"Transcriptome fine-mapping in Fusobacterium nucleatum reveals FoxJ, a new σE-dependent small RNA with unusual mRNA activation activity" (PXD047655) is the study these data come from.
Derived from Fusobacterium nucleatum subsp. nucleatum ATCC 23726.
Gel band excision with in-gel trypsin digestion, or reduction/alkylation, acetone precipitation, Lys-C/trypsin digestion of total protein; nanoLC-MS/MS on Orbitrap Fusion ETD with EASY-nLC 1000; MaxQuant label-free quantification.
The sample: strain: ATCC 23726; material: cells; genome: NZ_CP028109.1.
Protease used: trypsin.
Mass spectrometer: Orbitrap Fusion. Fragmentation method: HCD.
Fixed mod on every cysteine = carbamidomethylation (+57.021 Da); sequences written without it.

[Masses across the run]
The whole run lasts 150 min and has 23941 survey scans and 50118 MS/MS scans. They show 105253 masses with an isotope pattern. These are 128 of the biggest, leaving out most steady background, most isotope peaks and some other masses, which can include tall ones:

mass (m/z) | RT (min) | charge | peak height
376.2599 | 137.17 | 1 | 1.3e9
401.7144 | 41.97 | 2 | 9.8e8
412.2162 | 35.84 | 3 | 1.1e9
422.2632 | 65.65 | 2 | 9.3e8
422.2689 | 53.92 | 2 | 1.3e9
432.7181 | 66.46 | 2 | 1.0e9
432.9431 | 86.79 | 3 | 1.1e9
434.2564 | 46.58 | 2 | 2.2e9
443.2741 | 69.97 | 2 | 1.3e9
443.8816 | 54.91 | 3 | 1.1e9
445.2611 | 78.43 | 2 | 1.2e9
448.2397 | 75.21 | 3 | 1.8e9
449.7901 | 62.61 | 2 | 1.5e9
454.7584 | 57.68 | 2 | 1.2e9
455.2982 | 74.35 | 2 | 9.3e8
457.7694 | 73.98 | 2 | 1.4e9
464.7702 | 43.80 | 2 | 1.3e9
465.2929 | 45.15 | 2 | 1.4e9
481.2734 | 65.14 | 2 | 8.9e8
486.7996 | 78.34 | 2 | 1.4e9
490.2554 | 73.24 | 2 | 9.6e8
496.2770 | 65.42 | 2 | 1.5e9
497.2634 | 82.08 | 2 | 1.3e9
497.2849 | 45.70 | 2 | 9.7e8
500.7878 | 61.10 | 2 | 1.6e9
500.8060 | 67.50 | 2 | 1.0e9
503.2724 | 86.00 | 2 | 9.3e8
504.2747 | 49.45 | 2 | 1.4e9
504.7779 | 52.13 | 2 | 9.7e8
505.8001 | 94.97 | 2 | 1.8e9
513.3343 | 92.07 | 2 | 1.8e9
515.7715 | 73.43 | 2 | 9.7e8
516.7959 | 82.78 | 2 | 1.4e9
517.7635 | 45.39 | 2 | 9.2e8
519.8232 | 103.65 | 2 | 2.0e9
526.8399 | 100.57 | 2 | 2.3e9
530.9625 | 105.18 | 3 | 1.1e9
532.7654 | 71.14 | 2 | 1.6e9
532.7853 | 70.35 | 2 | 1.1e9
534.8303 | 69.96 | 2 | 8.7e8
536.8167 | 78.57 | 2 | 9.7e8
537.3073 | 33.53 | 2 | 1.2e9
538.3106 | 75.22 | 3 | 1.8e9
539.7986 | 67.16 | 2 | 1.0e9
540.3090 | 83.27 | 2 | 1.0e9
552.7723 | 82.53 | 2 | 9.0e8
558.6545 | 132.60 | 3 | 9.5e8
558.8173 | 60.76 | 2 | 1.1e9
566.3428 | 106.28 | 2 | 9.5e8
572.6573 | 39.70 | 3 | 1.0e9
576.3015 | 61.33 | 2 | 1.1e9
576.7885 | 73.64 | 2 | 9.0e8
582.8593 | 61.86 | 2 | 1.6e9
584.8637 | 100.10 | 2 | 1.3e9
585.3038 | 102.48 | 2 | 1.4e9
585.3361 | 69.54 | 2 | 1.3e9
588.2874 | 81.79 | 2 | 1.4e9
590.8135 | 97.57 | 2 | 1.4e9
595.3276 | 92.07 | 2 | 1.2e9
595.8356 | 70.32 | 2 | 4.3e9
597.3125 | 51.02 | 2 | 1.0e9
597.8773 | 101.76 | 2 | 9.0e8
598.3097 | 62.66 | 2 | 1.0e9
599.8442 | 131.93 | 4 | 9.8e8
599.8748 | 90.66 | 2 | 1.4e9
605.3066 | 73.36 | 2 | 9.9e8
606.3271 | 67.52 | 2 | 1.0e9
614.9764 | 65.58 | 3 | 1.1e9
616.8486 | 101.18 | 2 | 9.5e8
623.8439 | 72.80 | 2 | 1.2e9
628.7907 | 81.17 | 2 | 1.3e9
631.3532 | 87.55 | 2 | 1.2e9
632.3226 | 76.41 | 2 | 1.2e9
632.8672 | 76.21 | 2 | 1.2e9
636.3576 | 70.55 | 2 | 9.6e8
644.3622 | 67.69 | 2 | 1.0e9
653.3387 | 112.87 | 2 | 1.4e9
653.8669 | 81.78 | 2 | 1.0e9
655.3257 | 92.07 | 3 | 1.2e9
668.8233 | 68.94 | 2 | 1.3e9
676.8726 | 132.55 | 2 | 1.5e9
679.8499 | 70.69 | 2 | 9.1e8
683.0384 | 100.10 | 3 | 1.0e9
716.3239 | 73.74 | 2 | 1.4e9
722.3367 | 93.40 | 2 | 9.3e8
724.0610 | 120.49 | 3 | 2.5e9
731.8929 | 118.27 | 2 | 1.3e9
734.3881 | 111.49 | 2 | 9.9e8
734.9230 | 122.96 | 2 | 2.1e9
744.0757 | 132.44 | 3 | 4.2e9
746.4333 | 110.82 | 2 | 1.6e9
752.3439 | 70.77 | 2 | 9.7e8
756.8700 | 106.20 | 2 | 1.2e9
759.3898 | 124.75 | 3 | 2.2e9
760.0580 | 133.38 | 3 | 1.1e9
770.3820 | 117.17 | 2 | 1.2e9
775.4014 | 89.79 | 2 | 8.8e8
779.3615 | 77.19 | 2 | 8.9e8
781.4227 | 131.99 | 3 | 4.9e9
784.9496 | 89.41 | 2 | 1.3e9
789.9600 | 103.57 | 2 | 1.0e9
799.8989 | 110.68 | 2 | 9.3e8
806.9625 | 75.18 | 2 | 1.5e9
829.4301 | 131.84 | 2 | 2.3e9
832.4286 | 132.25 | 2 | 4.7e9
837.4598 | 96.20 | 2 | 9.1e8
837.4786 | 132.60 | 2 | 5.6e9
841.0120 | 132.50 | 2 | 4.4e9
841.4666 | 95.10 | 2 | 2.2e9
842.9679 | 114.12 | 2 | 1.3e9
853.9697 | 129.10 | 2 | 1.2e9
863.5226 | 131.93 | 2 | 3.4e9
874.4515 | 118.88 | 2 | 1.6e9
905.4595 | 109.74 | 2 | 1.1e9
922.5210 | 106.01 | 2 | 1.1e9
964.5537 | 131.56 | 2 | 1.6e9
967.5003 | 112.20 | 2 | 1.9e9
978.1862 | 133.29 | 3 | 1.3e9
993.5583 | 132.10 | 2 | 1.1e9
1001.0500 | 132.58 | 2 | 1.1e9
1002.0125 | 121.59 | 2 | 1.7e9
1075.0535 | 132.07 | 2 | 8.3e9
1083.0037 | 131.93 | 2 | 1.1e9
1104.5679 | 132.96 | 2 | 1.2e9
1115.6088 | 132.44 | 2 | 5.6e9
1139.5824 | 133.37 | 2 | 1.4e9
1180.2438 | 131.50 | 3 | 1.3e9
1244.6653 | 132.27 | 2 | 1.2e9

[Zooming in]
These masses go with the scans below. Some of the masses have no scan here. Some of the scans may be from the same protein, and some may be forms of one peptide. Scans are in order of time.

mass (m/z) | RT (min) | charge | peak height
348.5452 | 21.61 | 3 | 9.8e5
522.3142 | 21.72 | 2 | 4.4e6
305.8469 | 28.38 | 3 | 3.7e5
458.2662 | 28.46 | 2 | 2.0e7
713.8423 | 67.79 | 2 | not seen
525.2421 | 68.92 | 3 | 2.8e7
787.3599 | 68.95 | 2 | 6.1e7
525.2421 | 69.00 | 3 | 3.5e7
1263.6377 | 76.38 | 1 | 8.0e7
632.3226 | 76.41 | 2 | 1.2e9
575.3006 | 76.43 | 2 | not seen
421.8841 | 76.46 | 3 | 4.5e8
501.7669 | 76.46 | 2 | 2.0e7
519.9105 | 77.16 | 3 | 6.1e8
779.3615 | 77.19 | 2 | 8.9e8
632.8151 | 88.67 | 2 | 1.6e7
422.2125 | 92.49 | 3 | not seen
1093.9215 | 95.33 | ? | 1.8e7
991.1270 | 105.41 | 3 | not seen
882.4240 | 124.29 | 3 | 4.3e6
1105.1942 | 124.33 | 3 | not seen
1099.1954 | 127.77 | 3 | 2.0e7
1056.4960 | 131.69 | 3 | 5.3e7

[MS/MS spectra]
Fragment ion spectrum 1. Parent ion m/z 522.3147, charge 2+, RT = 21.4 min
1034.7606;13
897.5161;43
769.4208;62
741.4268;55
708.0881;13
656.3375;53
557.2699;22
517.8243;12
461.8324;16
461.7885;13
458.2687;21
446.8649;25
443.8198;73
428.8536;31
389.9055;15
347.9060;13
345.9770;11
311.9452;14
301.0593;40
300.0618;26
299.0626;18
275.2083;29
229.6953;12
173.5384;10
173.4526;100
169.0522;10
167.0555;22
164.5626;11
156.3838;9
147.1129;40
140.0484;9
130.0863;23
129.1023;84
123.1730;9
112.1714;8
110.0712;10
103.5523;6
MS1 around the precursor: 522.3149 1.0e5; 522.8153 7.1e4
Best match: AAREEVIKK (0.98)
Protein: Tyrosine phenol-lyase (tpl, Q8RHM6)
Peak identities:
  147.1129 y1
  275.2083 y2
  557.2699 b5
  656.3375 b6
  769.4208 b7
  897.5161 b8
  129.1023 y1-H2O
  130.0863 y1-NH3
  741.4268 a7

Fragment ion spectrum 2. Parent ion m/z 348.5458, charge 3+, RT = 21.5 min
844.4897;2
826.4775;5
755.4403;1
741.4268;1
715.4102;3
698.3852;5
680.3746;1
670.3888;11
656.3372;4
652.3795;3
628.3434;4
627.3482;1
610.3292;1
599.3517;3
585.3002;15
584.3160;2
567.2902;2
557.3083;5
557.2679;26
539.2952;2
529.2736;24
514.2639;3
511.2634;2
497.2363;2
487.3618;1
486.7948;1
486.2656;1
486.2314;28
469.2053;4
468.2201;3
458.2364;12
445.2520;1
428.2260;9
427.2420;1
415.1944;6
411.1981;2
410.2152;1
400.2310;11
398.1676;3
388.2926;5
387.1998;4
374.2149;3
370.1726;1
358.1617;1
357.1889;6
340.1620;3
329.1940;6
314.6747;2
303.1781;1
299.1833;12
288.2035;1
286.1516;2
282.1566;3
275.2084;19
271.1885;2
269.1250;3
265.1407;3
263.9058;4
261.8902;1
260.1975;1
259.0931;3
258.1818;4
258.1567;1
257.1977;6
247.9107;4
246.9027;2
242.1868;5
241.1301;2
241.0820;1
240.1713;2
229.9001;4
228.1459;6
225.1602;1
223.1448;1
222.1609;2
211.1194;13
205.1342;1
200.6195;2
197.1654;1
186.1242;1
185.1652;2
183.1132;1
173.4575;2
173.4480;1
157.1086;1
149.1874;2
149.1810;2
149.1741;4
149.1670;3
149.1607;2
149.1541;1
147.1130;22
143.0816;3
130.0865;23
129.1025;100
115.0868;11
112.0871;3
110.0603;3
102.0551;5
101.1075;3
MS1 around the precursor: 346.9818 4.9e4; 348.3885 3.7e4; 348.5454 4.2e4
The same neutral mass as scan 1, at another charge and at about the same time. Shared peaks include scan 1's b5, b6, y1 and y2.
Best match: AAREEVIKK (0.99)
Protein: Tyrosine phenol-lyase (tpl, Q8RHM6)
Peak identities:
  147.1130 y1
  275.2084 y2
  388.2926 y3
  487.3618 y4
  486.7948 y8++
  143.0816 b2
  299.1833 b3
  428.2260 b4
  557.2679 b5
  656.3372 b6
  129.1025 y1-H2O
  130.0865 y1-NH3
  257.1977 y2-H2O
  258.1818 y2-NH3
  282.1566 b3-NH3
  410.2152 b4-H2O
  411.1981 b4-NH3
  115.0868 a2
  271.1885 a3
  400.2310 a4
  529.2736 a5
  628.3434 a6
  357.1889 internal ARE
  358.1617 internal EEV
  415.1944 internal REE
  486.2314 internal AREE
  514.2639 internal REEV
  101.1075 imm. K
  102.0551 imm. E
  112.0871 imm. R-NH3

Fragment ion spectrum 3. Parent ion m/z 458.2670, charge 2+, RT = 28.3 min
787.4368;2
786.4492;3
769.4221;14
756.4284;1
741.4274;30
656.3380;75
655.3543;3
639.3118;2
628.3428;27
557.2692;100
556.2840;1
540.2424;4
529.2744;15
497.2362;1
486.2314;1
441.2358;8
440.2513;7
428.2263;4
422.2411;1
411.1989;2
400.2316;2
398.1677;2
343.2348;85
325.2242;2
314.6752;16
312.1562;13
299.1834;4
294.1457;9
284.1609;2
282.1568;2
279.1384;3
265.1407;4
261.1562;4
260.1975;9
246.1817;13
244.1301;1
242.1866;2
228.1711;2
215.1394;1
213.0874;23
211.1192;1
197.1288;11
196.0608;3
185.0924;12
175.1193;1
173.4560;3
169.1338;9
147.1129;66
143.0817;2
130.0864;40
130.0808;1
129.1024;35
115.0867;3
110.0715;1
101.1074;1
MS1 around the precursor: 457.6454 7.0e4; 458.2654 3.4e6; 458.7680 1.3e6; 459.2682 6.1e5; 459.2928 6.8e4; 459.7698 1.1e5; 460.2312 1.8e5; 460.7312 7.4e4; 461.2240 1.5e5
Relative to scan 1, the neutral mass is about 128.10 Da lighter. Shared peaks include scan 1's b5, b6, b7 and y1.
Best match: AAREEVIK (0.99)
Protein: Tyrosine phenol-lyase (tpl, Q8RHM6)
Peak identities:
  147.1129 y1
  260.1975 y2
  143.0817 b2
  299.1834 b3
  428.2263 b4
  557.2692 b5
  279.1384 b5++
  656.3380 b6
  769.4221 b7
  129.1024 y1-H2O
  130.0864 y1-NH3
  242.1866 y2-H2O
  756.4284 y6-NH3
  282.1568 b3-NH3
  411.1989 b4-NH3
  540.2424 b5-NH3
  639.3118 b6-NH3
  115.0867 a2
  400.2316 a4
  529.2744 a5
  628.3428 a6
  741.4274 a7
  486.2314 internal AREE
  101.1074 imm. K

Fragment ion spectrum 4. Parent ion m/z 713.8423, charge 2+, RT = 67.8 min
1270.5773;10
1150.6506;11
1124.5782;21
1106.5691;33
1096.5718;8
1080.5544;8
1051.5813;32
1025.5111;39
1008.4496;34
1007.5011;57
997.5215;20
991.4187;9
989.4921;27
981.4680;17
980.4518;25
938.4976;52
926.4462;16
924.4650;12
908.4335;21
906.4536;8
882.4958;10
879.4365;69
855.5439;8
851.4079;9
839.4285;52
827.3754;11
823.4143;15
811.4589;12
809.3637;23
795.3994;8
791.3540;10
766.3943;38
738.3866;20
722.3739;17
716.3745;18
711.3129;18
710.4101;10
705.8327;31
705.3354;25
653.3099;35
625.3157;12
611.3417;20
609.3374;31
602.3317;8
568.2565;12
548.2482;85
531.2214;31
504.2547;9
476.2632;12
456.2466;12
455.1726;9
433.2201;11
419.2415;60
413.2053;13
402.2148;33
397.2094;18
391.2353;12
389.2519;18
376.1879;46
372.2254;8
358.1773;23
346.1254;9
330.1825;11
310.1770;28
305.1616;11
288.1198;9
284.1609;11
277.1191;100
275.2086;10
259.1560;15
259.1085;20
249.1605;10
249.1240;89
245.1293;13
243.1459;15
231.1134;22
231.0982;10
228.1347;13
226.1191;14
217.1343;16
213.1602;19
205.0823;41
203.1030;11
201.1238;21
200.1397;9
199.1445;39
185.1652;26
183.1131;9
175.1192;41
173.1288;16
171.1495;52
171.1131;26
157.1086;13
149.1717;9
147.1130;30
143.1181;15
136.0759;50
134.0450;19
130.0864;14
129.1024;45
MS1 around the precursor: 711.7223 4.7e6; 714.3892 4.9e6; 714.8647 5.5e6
Best match: RFEDYPAEPFR (0.99)
Protein: Tyrosine phenol-lyase (tpl, Q8RHM6)
Peak identities:
  175.1192 y1
  419.2415 y3
  716.3745 y6
  879.4365 y7
  1270.5773 y10
  433.2201 b3
  548.2482 b4
  711.3129 b5
  1008.4496 b8
  157.1086 y1-H2O
  305.1616 y2-NH3
  402.2148 y3-NH3
  531.2214 b4-NH3
  991.4187 b8-NH3
  980.4518 a8
  705.3354 prec-NH3++
  136.0759 imm. Y
  705.8327 prec-NH3++ isotope
Apparently also in the isolation window: EFVIVTEGYNKK [z=2] - y1 147.1130, y2 275.2086, b2 277.1191, b3 376.1879, y3 389.2519, y5 609.3374, y7 839.4285, y8 938.4976, y9 1051.5813, y10 1150.6506

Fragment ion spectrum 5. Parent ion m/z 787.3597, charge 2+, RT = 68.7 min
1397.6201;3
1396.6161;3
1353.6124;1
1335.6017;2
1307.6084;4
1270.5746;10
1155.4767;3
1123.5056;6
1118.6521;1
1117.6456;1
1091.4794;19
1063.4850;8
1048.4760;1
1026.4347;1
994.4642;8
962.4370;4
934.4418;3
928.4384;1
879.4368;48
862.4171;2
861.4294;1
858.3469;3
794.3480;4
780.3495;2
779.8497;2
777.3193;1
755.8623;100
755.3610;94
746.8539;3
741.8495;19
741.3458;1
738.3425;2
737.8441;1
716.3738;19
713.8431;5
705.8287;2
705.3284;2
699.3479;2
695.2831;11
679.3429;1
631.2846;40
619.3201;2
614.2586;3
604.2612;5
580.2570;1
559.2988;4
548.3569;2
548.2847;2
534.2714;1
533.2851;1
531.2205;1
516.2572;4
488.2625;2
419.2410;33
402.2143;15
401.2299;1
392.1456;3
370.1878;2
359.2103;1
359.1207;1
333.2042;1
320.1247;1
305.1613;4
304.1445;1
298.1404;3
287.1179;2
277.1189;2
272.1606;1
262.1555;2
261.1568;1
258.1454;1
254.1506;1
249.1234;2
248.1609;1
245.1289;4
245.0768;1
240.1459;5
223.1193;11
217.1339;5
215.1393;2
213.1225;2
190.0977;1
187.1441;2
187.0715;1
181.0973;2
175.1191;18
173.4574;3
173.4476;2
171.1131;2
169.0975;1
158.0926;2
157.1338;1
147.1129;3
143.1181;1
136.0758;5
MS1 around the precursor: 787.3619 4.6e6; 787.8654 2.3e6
Compared with scan 4, this peptide measures about 147.03 Da heavier. Recurring here: scan 4's y1, y3, y6, y7 and y10. Moved by the same mass: scan 4's b3 to 580.2570 (b4 here), b4 to 695.2831 (b5 here), b5 to 858.3469 (b6 here), b8 to 1155.4767 (b9 here).
Best match: M(ox)RFEDYPAEPFR (0.99)
Protein: Tyrosine phenol-lyase (tpl, Q8RHM6)
Peak identities:
  175.1191 y1
  419.2410 y3
  548.2847 y4
  619.3201 y5
  716.3738 y6
  879.4368 y7
  994.4642 y8
  1123.5056 y9
  1270.5746 y10
  713.8431 y11++
  304.1445 b2
  580.2570 b4
  695.2831 b5
  858.3469 b6
  1026.4347 b8
  1155.4767 b9
  158.0926 y1-NH3
  305.1613 y2-NH3
  401.2299 y3-H2O
  402.2143 y3-NH3
  699.3479 y6-NH3
  861.4294 y7-H2O
  862.4171 y7-NH3
  705.3284 y11-NH3++
  240.1459 b2-CH4SO
  287.1179 b2-NH3
  516.2572 b4-CH4SO
  631.2846 b5-CH4SO
  794.3480 b6-CH4SO
  962.4370 b8-CH4SO
  1091.4794 b9-CH4SO
  1335.6017 b11-CH4SO
  755.3610 prec-CH4SO++
  298.1404 internal PAE
  392.1456 internal FED
  136.0758 imm. Y
  705.8287 y11-NH3++ isotope
  755.8623 prec-CH4SO++ isotope

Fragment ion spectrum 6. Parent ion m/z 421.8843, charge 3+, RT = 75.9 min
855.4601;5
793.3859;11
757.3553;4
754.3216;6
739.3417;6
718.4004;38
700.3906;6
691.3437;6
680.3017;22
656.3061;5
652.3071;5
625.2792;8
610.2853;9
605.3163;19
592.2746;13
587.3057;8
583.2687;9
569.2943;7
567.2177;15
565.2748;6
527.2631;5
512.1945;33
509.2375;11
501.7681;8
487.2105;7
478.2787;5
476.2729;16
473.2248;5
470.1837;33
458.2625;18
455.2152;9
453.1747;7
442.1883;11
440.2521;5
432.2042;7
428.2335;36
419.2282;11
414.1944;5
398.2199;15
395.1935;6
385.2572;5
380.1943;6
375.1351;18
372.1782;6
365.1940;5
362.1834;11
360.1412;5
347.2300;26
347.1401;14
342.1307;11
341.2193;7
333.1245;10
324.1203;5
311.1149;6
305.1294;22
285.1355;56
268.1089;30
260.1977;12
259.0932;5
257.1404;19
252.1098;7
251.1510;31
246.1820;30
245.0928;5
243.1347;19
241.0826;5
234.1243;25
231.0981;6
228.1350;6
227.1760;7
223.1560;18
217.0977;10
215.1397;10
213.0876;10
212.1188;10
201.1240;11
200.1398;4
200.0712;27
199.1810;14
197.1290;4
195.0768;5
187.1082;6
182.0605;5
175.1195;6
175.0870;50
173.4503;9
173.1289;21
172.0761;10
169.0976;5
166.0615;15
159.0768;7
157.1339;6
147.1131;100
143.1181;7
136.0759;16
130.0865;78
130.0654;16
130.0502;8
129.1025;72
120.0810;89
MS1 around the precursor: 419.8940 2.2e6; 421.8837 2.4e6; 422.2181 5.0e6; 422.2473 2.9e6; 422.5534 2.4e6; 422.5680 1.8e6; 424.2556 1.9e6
Best match: NFFHLEETVK (0.99)
Protein: Tyrosine phenol-lyase (tpl, Q8RHM6)
Peak identities:
  147.1131 y1
  246.1820 y2
  347.2300 y3
  476.2729 y4
  605.3163 y5
  718.4004 y6
  855.4601 y7
  428.2335 y7++
  501.7681 y8++
  129.1025 y1-H2O
  130.0865 y1-NH3
  458.2625 y4-H2O
  587.3057 y5-H2O
  700.3906 y6-H2O
  419.2282 y7-H2O++
  245.0928 b2-NH3
  234.1243 a2
  342.1307 internal EET-H2O
  360.1412 internal EET
  362.1834 internal HLE-H2O
  372.1782 internal LEE
  380.1943 internal HLE
  398.2199 internal FHL
  432.2042 internal FFH
  473.2248 internal LEET
  509.2375 internal HLEE
  527.2631 internal FHLE
  120.0810 imm. F

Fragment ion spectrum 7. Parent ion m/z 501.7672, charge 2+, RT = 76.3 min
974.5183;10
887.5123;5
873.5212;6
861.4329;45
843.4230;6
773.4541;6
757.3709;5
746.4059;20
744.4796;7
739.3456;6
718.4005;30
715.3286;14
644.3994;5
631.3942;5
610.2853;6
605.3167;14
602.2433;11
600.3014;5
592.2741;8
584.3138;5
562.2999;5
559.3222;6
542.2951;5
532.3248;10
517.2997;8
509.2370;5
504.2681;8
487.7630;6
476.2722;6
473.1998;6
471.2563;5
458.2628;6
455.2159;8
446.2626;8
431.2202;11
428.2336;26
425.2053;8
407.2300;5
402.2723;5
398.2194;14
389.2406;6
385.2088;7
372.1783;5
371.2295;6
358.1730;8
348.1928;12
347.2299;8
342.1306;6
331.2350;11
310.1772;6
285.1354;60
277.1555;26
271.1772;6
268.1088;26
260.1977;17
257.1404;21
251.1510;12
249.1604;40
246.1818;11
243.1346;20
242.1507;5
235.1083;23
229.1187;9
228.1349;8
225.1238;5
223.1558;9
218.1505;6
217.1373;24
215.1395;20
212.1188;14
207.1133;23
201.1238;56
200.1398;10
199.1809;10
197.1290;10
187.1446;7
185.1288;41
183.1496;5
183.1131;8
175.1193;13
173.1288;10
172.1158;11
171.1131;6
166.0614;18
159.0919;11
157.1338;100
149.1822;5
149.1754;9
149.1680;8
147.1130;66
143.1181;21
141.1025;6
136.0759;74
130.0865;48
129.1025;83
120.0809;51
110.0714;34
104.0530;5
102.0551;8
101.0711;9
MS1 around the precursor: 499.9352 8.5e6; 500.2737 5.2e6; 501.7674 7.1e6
Relative to scan 6, this peptide measures about 261.11 Da lighter. The two peak together, so the shorter may have broken off the longer in the ion source. The peaks in common include scan 6's y1, y2, y3, y4, y5, y6 and y7++.
Best match: FHLEETVK (0.99)
Protein: Tyrosine phenol-lyase (tpl, Q8RHM6)
Peak identities:
  147.1130 y1
  246.1818 y2
  347.2299 y3
  476.2722 y4
  605.3167 y5
  718.4005 y6
  428.2336 y7++
  285.1354 b2
  398.2194 b3
  129.1025 y1-H2O
  130.0865 y1-NH3
  458.2628 y4-H2O
  739.3456 b6-H2O
  257.1404 a2
  372.1783 internal LEE
  509.2370 internal HLEE
  102.0551 imm. E
  110.0714 imm. H
  120.0809 imm. F

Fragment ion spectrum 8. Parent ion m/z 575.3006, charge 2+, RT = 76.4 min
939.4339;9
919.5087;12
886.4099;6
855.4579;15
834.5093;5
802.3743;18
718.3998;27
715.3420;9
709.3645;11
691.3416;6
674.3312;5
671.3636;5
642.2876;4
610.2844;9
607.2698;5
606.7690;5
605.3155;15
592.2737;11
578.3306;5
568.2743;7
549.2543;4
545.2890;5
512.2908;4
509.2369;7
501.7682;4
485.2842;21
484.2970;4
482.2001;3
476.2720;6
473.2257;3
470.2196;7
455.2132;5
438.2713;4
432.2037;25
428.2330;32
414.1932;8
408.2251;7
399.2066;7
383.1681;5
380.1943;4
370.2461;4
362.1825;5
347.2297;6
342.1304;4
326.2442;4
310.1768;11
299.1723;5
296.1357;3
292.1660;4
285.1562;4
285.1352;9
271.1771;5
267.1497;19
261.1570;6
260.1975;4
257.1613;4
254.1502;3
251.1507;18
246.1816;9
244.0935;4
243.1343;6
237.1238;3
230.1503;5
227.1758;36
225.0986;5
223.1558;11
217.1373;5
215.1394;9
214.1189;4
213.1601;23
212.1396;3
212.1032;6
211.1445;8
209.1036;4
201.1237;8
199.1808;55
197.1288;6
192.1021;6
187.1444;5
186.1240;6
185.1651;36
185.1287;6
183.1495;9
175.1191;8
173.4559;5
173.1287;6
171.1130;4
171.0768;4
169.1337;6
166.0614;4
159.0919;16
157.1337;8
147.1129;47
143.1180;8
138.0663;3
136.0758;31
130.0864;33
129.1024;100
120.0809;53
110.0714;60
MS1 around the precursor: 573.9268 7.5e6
Compared with scan 6, this peptide measures about 114.04 Da lighter. Shared peaks include that scan's y2, y3, y4, y5, y6, y7, y7++ and y8++.
Best match: FFHLEETVK (0.99)
Protein: Tyrosine phenol-lyase (tpl, Q8RHM6)
Peak identities:
  147.1129 y1
  246.1816 y2
  347.2297 y3
  476.2720 y4
  605.3155 y5
  718.3998 y6
  855.4579 y7
  428.2330 y7++
  501.7682 y8++
  432.2037 b3
  545.2890 b4
  674.3312 b5
  129.1024 y1-H2O
  130.0864 y1-NH3
  414.1932 b3-H2O
  886.4099 b7-H2O
  267.1497 a2
  362.1825 internal HLE-H2O
  380.1943 internal HLE
  473.2257 internal LEET
  509.2369 internal HLEE
  110.0714 imm. H
  120.0809 imm. F

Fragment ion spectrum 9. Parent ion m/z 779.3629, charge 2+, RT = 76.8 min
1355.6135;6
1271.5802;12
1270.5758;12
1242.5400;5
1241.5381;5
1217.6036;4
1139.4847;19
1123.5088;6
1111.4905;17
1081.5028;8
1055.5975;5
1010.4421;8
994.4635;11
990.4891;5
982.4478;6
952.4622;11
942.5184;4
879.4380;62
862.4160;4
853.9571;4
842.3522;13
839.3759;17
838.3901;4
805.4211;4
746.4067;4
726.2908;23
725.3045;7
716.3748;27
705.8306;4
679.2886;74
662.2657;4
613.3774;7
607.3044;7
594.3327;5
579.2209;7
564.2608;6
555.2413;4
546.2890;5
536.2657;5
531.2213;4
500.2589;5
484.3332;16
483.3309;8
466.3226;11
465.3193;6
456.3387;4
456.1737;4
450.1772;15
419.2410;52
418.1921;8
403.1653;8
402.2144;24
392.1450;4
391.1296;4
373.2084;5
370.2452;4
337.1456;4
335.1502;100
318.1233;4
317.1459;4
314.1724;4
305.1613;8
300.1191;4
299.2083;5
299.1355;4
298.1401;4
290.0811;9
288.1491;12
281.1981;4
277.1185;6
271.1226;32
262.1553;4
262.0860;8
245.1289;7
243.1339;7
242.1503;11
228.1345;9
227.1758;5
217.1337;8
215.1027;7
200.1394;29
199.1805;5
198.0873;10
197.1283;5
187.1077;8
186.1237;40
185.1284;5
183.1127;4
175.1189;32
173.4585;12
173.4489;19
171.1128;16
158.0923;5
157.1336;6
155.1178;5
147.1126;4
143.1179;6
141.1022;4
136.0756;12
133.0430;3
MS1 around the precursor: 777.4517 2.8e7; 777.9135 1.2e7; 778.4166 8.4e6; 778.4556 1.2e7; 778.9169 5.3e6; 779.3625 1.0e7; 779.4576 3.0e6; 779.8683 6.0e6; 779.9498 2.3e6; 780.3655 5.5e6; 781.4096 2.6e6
Against scan 5, the neutral mass is about 15.99 Da lighter. Shared peaks include scan 5's y1, y3, y6, y7, y8, y9 and y10. Moved by the same mass: that scan's b2 to 288.1491, b4 to 564.2608, b5 to 679.2886, b6 to 842.3522, b8 to 1010.4421.
Best match: MRFEDYPAEPFR (0.99)
Protein: Tyrosine phenol-lyase (tpl, Q8RHM6)
Peak identities:
  175.1189 y1
  419.2410 y3
  716.3748 y6
  879.4380 y7
  994.4635 y8
  1123.5088 y9
  1270.5758 y10
  288.1491 b2
  564.2608 b4
  679.2886 b5
  842.3522 b6
  1010.4421 b8
  1139.4847 b9
  158.0923 y1-NH3
  305.1613 y2-NH3
  402.2144 y3-NH3
  862.4160 y7-NH3
  271.1226 b2-NH3
  418.1921 b3-NH3
  662.2657 b5-NH3
  536.2657 a4
  982.4478 a8
  1111.4905 a9
  298.1401 internal PAE
  392.1450 internal FED
  136.0756 imm. Y
  1271.5802 y10 isotope

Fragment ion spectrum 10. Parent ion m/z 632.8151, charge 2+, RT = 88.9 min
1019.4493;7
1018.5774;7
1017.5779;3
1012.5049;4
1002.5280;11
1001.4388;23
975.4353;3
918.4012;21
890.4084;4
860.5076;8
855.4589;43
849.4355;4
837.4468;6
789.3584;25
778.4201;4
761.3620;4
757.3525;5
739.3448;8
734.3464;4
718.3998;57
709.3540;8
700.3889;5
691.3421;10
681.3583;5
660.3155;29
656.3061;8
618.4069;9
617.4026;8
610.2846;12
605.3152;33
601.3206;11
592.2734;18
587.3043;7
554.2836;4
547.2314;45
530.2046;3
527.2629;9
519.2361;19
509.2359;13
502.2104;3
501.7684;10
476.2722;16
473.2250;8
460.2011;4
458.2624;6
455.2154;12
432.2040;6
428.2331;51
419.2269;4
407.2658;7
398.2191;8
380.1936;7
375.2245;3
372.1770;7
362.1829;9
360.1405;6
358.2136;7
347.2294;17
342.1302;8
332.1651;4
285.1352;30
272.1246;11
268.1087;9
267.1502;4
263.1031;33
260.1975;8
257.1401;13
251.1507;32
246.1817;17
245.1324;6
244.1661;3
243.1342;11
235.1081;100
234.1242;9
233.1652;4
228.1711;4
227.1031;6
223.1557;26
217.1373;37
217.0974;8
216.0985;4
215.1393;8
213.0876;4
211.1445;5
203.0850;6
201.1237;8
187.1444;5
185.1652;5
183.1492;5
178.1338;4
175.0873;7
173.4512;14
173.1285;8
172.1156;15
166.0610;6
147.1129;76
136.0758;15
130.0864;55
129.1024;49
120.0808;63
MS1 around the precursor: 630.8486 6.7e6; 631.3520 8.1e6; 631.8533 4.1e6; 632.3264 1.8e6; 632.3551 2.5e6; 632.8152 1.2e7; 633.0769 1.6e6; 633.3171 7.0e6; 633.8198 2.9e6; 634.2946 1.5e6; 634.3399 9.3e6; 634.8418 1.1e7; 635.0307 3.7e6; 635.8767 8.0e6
Against scan 6, the neutral mass is about 0.98 Da heavier. The peaks in common include scan 6's y2, y3, y4, y5, y6, y7, y7++ and y8++.
Best match: N(deam)FFHLEETVK (0.98)
Protein: Tyrosine phenol-lyase (tpl, Q8RHM6)
Peak identities:
  147.1129 y1
  246.1817 y2
  347.2294 y3
  476.2722 y4
  605.3152 y5
  718.3998 y6
  855.4589 y7
  428.2331 y7++
  1002.5280 y8
  501.7684 y8++
  263.1031 b2
  547.2314 b4
  660.3155 b5
  789.3584 b6
  918.4012 b7
  1019.4493 b8
  129.1024 y1-H2O
  130.0864 y1-NH3
  228.1711 y2-H2O
  458.2624 y4-H2O
  587.3043 y5-H2O
  700.3889 y6-H2O
  837.4468 y7-H2O
  419.2269 y7-H2O++
  530.2046 b4-NH3
  1001.4388 b8-H2O
  235.1081 a2
  519.2361 a4
  761.3620 a6
  890.4084 a7
  173.1285 internal TV-CO
  201.1237 internal TV
  215.1393 internal LE-CO
  223.1557 internal HL-CO
  243.1342 internal LE
  251.1507 internal HL
  257.1401 internal FH-CO
  285.1352 internal FH
  342.1302 internal EET-H2O
  360.1405 internal EET
  362.1829 internal HLE-H2O
  372.1770 internal LEE
  380.1936 internal HLE
  398.2191 internal FHL
  432.2040 internal FFH
  473.2250 internal LEET
  509.2359 internal HLEE
  527.2629 internal FHLE
  120.0808 imm. F

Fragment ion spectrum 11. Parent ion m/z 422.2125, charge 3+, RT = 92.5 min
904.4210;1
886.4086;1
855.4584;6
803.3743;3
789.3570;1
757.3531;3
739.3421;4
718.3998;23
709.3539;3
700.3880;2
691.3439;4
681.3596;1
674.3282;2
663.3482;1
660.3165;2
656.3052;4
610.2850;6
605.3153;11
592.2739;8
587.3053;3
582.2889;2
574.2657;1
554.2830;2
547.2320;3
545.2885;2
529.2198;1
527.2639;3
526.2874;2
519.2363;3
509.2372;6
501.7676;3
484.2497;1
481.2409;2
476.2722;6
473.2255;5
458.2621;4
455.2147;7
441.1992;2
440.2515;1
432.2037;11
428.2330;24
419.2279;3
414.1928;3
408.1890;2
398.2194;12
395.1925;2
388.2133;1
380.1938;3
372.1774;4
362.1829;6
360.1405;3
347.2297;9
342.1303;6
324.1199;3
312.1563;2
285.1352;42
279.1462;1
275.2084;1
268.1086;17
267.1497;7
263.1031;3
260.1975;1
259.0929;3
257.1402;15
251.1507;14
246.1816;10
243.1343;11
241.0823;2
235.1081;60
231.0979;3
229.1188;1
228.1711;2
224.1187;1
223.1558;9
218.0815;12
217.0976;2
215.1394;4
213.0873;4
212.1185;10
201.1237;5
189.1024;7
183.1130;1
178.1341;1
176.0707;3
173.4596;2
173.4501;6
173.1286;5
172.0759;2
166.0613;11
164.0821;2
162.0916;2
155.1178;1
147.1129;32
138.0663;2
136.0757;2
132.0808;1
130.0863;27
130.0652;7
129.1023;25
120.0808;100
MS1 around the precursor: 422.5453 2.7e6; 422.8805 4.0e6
The same neutral mass as scan 10, in a different charge state, but 4 min later. The peaks in common include that scan's y2, y3, y4, y5, y6, y7, y7++ and y8++.
Best match: N(deam)FFHLEETVK (0.98)
Protein: Tyrosine phenol-lyase (tpl, Q8RHM6)
Peak identities:
  147.1129 y1
  246.1816 y2
  347.2297 y3
  476.2722 y4
  605.3153 y5
  718.3998 y6
  855.4584 y7
  428.2330 y7++
  501.7676 y8++
  263.1031 b2
  547.2320 b4
  660.3165 b5
  789.3570 b6
  129.1023 y1-H2O
  130.0863 y1-NH3
  228.1711 y2-H2O
  458.2621 y4-H2O
  587.3053 y5-H2O
  700.3880 y6-H2O
  419.2279 y7-H2O++
  529.2198 b4-H2O
  235.1081 a2
  519.2363 a4
  173.1286 internal TV-CO
  183.1130 internal TV-H2O
  201.1237 internal TV
  213.0873 internal ET-H2O
  215.1394 internal LE-CO
  223.1558 internal HL-CO
  231.0979 internal ET
  241.0823 internal EE-H2O
  243.1343 internal LE
  251.1507 internal HL
  257.1402 internal FH-CO
  259.0929 internal EE
  285.1352 internal FH
  342.1303 internal EET-H2O
  360.1405 internal EET
  362.1829 internal HLE-H2O
  372.1774 internal LEE
  380.1938 internal HLE
  398.2194 internal FHL
  432.2037 internal FFH
  473.2255 internal LEET
  509.2372 internal HLEE
  527.2639 internal FHLE
  545.2885 internal FFHL
  120.0808 imm. F

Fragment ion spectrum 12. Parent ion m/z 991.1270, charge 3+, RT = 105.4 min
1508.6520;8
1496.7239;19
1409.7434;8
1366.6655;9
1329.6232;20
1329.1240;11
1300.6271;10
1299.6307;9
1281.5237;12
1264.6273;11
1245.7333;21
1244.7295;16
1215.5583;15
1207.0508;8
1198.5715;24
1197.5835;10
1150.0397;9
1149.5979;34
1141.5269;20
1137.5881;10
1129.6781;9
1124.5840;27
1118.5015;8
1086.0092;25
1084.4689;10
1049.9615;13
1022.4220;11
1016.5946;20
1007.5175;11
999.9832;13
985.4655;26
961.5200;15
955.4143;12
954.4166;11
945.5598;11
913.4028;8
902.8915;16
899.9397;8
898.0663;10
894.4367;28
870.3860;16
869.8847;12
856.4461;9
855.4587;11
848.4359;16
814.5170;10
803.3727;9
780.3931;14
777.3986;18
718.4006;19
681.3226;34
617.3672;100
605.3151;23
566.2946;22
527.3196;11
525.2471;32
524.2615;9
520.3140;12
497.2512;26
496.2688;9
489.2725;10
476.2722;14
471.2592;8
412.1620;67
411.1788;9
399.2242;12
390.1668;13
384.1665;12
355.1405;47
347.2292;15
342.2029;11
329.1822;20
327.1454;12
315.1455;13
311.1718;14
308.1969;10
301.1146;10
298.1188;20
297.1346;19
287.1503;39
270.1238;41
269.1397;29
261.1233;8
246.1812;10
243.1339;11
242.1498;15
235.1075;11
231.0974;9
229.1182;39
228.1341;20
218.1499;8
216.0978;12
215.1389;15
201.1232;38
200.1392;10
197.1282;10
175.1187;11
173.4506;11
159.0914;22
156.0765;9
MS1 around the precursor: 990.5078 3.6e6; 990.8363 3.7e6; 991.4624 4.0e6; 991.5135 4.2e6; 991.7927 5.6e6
Compared with scan 11, this peptide measures about 1706.74 Da heavier. The peaks in common include that scan's y2, y3, y4, y5, y6 and y7.
Best match: QWGGLMQGDEAYAGSRN(deam)FFHLEETVK (0.98)
Protein: Tyrosine phenol-lyase (tpl, Q8RHM6)
Peak identities:
  246.1812 y2
  347.2292 y3
  476.2722 y4
  605.3151 y5
  718.4006 y6
  855.4587 y7
  1149.5979 y9
  1264.6273 y10
  899.9397 y15++
  999.9832 y17++
  1086.0092 y19++
  1150.0397 y20++
  1215.5583 y21++
  1329.1240 y24++
  315.1455 b2
  566.2946 y9-H2O++
  1141.5269 y20-NH3++
  1207.0508 y21-NH3++
  297.1346 b2-H2O
  298.1188 b2-NH3
  355.1405 b3-NH3
  411.1788 b4-H2O
  412.1620 b4-NH3
  524.2615 b5-H2O
  525.2471 b5-NH3
  955.4143 b9-H2O
  902.8915 b17-H2O++
  1049.9615 b19-H2O++
  287.1503 a2
  216.0978 internal AGS
  228.1341 internal GGL
  301.1146 internal QGD
  159.0914 imm. W
  1329.6232 y24++ isotope

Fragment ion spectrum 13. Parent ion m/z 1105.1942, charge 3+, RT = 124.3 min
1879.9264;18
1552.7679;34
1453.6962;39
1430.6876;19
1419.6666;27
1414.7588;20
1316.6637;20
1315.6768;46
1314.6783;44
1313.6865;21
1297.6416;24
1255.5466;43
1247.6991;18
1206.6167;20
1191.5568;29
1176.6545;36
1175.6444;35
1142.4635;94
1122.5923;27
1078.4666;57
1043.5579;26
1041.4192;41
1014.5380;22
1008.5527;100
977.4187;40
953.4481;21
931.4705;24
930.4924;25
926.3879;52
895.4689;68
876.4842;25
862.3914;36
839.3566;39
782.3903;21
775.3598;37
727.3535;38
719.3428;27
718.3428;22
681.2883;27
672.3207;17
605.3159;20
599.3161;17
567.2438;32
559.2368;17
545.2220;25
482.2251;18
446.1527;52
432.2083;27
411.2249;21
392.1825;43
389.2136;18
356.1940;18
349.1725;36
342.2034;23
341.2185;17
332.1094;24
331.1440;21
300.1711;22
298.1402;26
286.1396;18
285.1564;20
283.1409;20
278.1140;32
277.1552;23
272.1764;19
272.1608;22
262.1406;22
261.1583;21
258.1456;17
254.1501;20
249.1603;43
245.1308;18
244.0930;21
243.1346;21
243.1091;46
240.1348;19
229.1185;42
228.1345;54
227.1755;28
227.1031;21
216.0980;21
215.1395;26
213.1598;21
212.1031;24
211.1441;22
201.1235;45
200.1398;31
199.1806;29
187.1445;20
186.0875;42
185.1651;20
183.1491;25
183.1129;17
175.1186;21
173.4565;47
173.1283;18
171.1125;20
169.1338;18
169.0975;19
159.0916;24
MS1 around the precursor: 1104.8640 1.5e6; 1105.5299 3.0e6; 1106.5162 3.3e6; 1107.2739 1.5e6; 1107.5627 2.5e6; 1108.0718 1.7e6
Best match: KAGYNTFLINSEDVYIDLLTDSGTNAM(ox)SDK selected as M+2 (0.99)
Protein: Tyrosine phenol-lyase (tpl, Q8RHM6)
Peak identities:
  262.1406 y2
  349.1725 y3
  567.2438 y5
  681.2883 y6
  839.3566 y8
  926.3879 y9
  1041.4192 y10
  1142.4635 y11
  1255.5466 y12
  200.1398 b2
  782.3903 b7
  895.4689 b8
  1008.5527 b9
  1122.5923 b10
  605.3159 b11++
  1453.6962 b13
  727.3535 b13++
  1552.7679 b14
  432.2083 y4-CH4SO
  775.3598 y8-CH4SO
  862.3914 y9-CH4SO
  977.4187 y10-CH4SO
  1078.4666 y11-CH4SO
  1191.5568 y12-CH4SO
  1419.6666 y14-CH4SO
  183.1129 b2-NH3
  240.1348 b3-NH3
  718.3428 b13-H2O++
  332.1094 internal SED
  341.2185 internal LIN
  342.2034 internal IDL
  392.1825 internal YID
  446.1527 internal NSED

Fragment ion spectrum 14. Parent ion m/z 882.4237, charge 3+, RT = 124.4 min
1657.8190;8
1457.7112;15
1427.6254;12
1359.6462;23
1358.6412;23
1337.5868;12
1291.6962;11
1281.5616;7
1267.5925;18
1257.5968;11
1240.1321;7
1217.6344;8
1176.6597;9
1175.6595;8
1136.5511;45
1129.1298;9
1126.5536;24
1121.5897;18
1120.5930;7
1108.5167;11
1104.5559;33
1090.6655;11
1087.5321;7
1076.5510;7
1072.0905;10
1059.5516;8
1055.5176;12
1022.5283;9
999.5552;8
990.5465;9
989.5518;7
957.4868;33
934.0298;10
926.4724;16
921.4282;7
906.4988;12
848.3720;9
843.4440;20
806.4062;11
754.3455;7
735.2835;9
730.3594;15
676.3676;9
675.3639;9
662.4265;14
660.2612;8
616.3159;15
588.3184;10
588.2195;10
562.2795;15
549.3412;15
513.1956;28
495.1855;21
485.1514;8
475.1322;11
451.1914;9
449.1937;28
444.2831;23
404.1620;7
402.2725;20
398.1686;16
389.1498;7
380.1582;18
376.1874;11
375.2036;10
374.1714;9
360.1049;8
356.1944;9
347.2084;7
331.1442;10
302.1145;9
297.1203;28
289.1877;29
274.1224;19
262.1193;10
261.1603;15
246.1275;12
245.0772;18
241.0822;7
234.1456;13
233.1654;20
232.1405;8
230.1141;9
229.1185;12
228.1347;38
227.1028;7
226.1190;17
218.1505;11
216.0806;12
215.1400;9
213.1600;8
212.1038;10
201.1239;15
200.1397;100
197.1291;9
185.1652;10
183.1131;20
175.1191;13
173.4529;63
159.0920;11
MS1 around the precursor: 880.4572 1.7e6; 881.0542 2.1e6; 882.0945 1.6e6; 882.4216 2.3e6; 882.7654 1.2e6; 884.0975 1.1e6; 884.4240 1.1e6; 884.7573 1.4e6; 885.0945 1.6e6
Best match: KDCLVNIGGFLCM(ox)NDDDLFLAAK (0.99)
Protein: a variant or close relative of Tyrosine phenol-lyase (tpl, Q8RHM6)
Peak identities:
  218.1505 y2
  289.1877 y3
  402.2725 y4
  549.3412 y5
  662.4265 y6
  404.1620 b3
  616.3159 b5
  730.3594 b6
  843.4440 b7
  957.4868 b9
  1104.5559 b10
  1217.6344 b11
  200.1397 y2-H2O
  201.1239 y2-NH3
  226.1190 b2-H2O
  227.1028 b2-NH3
  1087.5321 b10-NH3
  754.3455 b13-NH3++
  588.3184 a5
  228.1347 internal IGG
  262.1193 internal GGF
  375.2036 internal IGGF
  376.1874 internal DLF
  389.1498 internal DCL

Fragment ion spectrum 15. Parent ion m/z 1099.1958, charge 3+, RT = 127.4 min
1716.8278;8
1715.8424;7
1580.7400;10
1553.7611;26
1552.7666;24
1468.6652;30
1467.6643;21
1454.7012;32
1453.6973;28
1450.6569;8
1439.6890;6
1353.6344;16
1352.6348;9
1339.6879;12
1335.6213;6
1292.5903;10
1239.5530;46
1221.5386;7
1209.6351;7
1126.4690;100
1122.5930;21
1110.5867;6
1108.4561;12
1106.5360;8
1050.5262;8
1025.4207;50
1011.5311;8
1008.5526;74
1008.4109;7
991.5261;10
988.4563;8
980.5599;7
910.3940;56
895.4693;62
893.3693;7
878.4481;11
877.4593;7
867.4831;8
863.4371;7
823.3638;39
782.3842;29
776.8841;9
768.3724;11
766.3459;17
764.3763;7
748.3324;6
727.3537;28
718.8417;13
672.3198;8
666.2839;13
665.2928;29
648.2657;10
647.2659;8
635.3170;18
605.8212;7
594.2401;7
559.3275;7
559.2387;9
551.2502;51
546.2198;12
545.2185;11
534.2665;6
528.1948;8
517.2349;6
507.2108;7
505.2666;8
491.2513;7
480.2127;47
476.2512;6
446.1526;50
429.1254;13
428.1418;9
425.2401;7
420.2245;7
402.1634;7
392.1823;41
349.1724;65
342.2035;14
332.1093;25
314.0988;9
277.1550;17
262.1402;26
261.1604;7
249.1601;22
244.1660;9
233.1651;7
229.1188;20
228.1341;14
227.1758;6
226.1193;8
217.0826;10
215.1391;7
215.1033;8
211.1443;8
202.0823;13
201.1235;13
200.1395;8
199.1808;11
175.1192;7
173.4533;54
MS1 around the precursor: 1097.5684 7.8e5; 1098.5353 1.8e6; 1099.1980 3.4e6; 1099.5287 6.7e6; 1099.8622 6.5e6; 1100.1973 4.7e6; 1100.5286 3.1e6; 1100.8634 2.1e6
Best match: KAGYNTFLINSEDVYIDLLTDSGTNAMSDK (0.99)
Protein: Tyrosine phenol-lyase (tpl, Q8RHM6)
Peak identities:
  262.1402 y2
  349.1724 y3
  480.2127 y4
  551.2502 y5
  665.2928 y6
  766.3459 y7
  823.3638 y8
  910.3940 y9
  1025.4207 y10
  1126.4690 y11
  1239.5530 y12
  1352.6348 y13
  1467.6643 y14
  1580.7400 y15
  200.1395 b2
  420.2245 b4
  534.2665 b5
  635.3170 b6
  782.3842 b7
  895.4693 b8
  1008.5526 b9
  1122.5930 b10
  1209.6351 b11
  1453.6973 b13
  727.3537 b13++
  1552.7666 b14
  776.8841 b14++
  1715.8424 b15
  648.2657 y6-NH3
  748.3324 y7-H2O
  893.3693 y9-NH3
  1108.4561 y11-H2O
  1221.5386 y12-H2O
  1335.6213 y13-NH3
  764.3763 b7-H2O
  877.4593 b8-H2O
  878.4481 b8-NH3
  991.5261 b9-NH3
  718.8417 b13-NH3++
  768.3724 b14-NH3++
  980.5599 a9
  199.1808 internal LI-CO
  201.1235 internal ID-CO
  202.0823 internal NS
  215.1033 internal DV
  215.1391 internal LT
  217.0826 internal SE
  227.1758 internal LI
  228.1341 internal IN
  229.1188 internal ID
  233.1651 internal FL-CO
  249.1601 internal YI-CO
  261.1604 internal FL
  277.1550 internal YI
  314.0988 internal SED-H2O
  332.1093 internal SED
  342.2035 internal IDL
  392.1823 internal YID
  446.1526 internal NSED
  476.2512 internal NTFL
  491.2513 internal DVYI
  505.2666 internal YIDL
  507.2108 internal EDVY
  1454.7012 b13 isotope
  1468.6652 y14 isotope
  1553.7611 b14 isotope

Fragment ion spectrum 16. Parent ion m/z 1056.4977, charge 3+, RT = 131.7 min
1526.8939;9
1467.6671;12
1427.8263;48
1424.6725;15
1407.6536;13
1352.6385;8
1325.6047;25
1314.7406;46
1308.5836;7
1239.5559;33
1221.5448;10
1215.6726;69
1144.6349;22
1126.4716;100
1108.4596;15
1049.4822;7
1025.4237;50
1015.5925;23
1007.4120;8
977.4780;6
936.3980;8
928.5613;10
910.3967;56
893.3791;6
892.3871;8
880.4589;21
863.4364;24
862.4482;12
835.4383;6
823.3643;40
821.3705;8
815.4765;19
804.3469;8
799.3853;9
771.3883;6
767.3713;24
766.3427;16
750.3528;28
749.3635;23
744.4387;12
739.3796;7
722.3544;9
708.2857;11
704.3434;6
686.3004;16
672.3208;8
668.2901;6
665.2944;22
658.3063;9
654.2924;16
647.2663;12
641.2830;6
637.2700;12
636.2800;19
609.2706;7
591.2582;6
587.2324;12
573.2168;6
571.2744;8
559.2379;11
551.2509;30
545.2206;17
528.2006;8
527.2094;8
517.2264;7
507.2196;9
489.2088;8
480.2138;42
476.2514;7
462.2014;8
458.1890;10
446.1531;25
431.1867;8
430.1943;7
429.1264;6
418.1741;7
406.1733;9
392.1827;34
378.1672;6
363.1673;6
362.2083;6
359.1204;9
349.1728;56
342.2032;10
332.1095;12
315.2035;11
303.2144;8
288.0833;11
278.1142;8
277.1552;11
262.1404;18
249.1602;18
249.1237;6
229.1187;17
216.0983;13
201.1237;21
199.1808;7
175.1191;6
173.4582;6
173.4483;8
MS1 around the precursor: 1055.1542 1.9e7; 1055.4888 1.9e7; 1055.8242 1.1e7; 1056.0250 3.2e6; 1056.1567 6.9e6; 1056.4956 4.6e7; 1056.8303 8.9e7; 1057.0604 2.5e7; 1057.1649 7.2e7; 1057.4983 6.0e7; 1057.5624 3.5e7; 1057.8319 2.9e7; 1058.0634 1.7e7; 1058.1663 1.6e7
Compared with scan 15, this peptide measures about 128.09 Da lighter. The peaks in common include that scan's y7, y8, y9, y10, y11, y12, y13 and y14. Shifted by that mass: that scan's b5 to 406.1733 (b4 here), b6 to 507.2196 (b5 here), b7 to 654.2924 (b6 here), b8 to 767.3713 (b7 here), b9 to 880.4589 (b8 here).
Best match: AGYNTFLINSEDVYIDLLTDSGTNAMSDK (0.99)
Protein: Tyrosine phenol-lyase (tpl, Q8RHM6)
Peak identities:
  262.1404 y2
  349.1728 y3
  480.2138 y4
  551.2509 y5
  665.2944 y6
  766.3427 y7
  823.3643 y8
  910.3967 y9
  1025.4237 y10
  1126.4716 y11
  1239.5559 y12
  1352.6385 y13
  1467.6671 y14
  406.1733 b4
  507.2196 b5
  654.2924 b6
  767.3713 b7
  880.4589 b8
  1325.6047 b12
  1424.6725 b13
  462.2014 y4-H2O
  892.3871 y9-H2O
  1007.4120 y10-H2O
  1108.4596 y11-H2O
  1221.5448 y12-H2O
  489.2088 b5-H2O
  636.2800 b6-H2O
  637.2700 b6-NH3
  749.3635 b7-H2O
  750.3528 b7-NH3
  862.4482 b8-H2O
  863.4364 b8-NH3
  977.4780 b9-NH3
  1308.5836 b12-NH3
  1407.6536 b13-NH3
  739.3796 a7
  216.0983 internal NT
  249.1237 internal TF
  249.1602 internal YI-CO
  277.1552 internal YI
  278.1142 internal YN
  332.1095 internal SED
  342.2032 internal IDL
  362.2083 internal TFL
  363.1673 internal NTF
  378.1672 internal DVY
  392.1827 internal YID
  418.1741 internal TNAM
  446.1531 internal NSED
  476.2514 internal NTFL
Apparently also in the isolation window: DLNGDAVLVAESIAAQIEKR [z=2] - y1 175.1191, b2 229.1187, y2 303.2144, y6 744.4387, y7 815.4765, y8 928.5613, y9 1015.5925, y10 1144.6349, y11 1215.6726, y12 1314.7406, y13 1427.8263, y14 1526.8939

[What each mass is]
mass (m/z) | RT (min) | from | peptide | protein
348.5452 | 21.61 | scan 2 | AAREEVIKK | tpl
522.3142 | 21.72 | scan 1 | AAREEVIKK | tpl
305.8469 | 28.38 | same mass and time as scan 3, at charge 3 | AAREEVIK | tpl
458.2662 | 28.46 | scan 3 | AAREEVIK | tpl
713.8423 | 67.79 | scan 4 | RFEDYPAEPFR | tpl
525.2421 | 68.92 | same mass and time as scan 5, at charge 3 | M(ox)RFEDYPAEPFR | tpl
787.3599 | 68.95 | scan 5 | M(ox)RFEDYPAEPFR | tpl
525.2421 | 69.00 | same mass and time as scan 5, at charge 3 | M(ox)RFEDYPAEPFR | tpl
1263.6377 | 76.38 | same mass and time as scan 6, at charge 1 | NFFHLEETVK | tpl
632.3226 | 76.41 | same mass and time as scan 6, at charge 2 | NFFHLEETVK | tpl
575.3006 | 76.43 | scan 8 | FFHLEETVK | tpl
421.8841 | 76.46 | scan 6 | NFFHLEETVK | tpl
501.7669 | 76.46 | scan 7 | FHLEETVK | tpl
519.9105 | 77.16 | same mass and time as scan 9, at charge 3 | MRFEDYPAEPFR | tpl
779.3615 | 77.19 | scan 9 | MRFEDYPAEPFR | tpl
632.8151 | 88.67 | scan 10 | N(deam)FFHLEETVK | tpl
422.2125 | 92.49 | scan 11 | N(deam)FFHLEETVK | tpl
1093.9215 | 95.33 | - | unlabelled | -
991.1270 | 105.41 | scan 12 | QWGGLMQGDEAYAGSRN(deam)FFHLEETVK | tpl
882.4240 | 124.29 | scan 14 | KDCLVNIGGFLCM(ox)NDDDLFLAAK | a variant or close relative of tpl
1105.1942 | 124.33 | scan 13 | KAGYNTFLINSEDVYIDLLTDSGTNAM(ox)SDK selected as M+2 | tpl
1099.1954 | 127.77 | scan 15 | KAGYNTFLINSEDVYIDLLTDSGTNAMSDK | tpl
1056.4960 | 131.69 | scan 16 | AGYNTFLINSEDVYIDLLTDSGTNAMSDK | tpl

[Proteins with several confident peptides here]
- Scans 1, 2, 3, 4, 5, 6, 7, 8, 9, 10, 11, 12, 13, 14, 15 and 16: 11 peptides of Tyrosine phenol-lyase (tpl, Q8RHM6) or of its close relatives.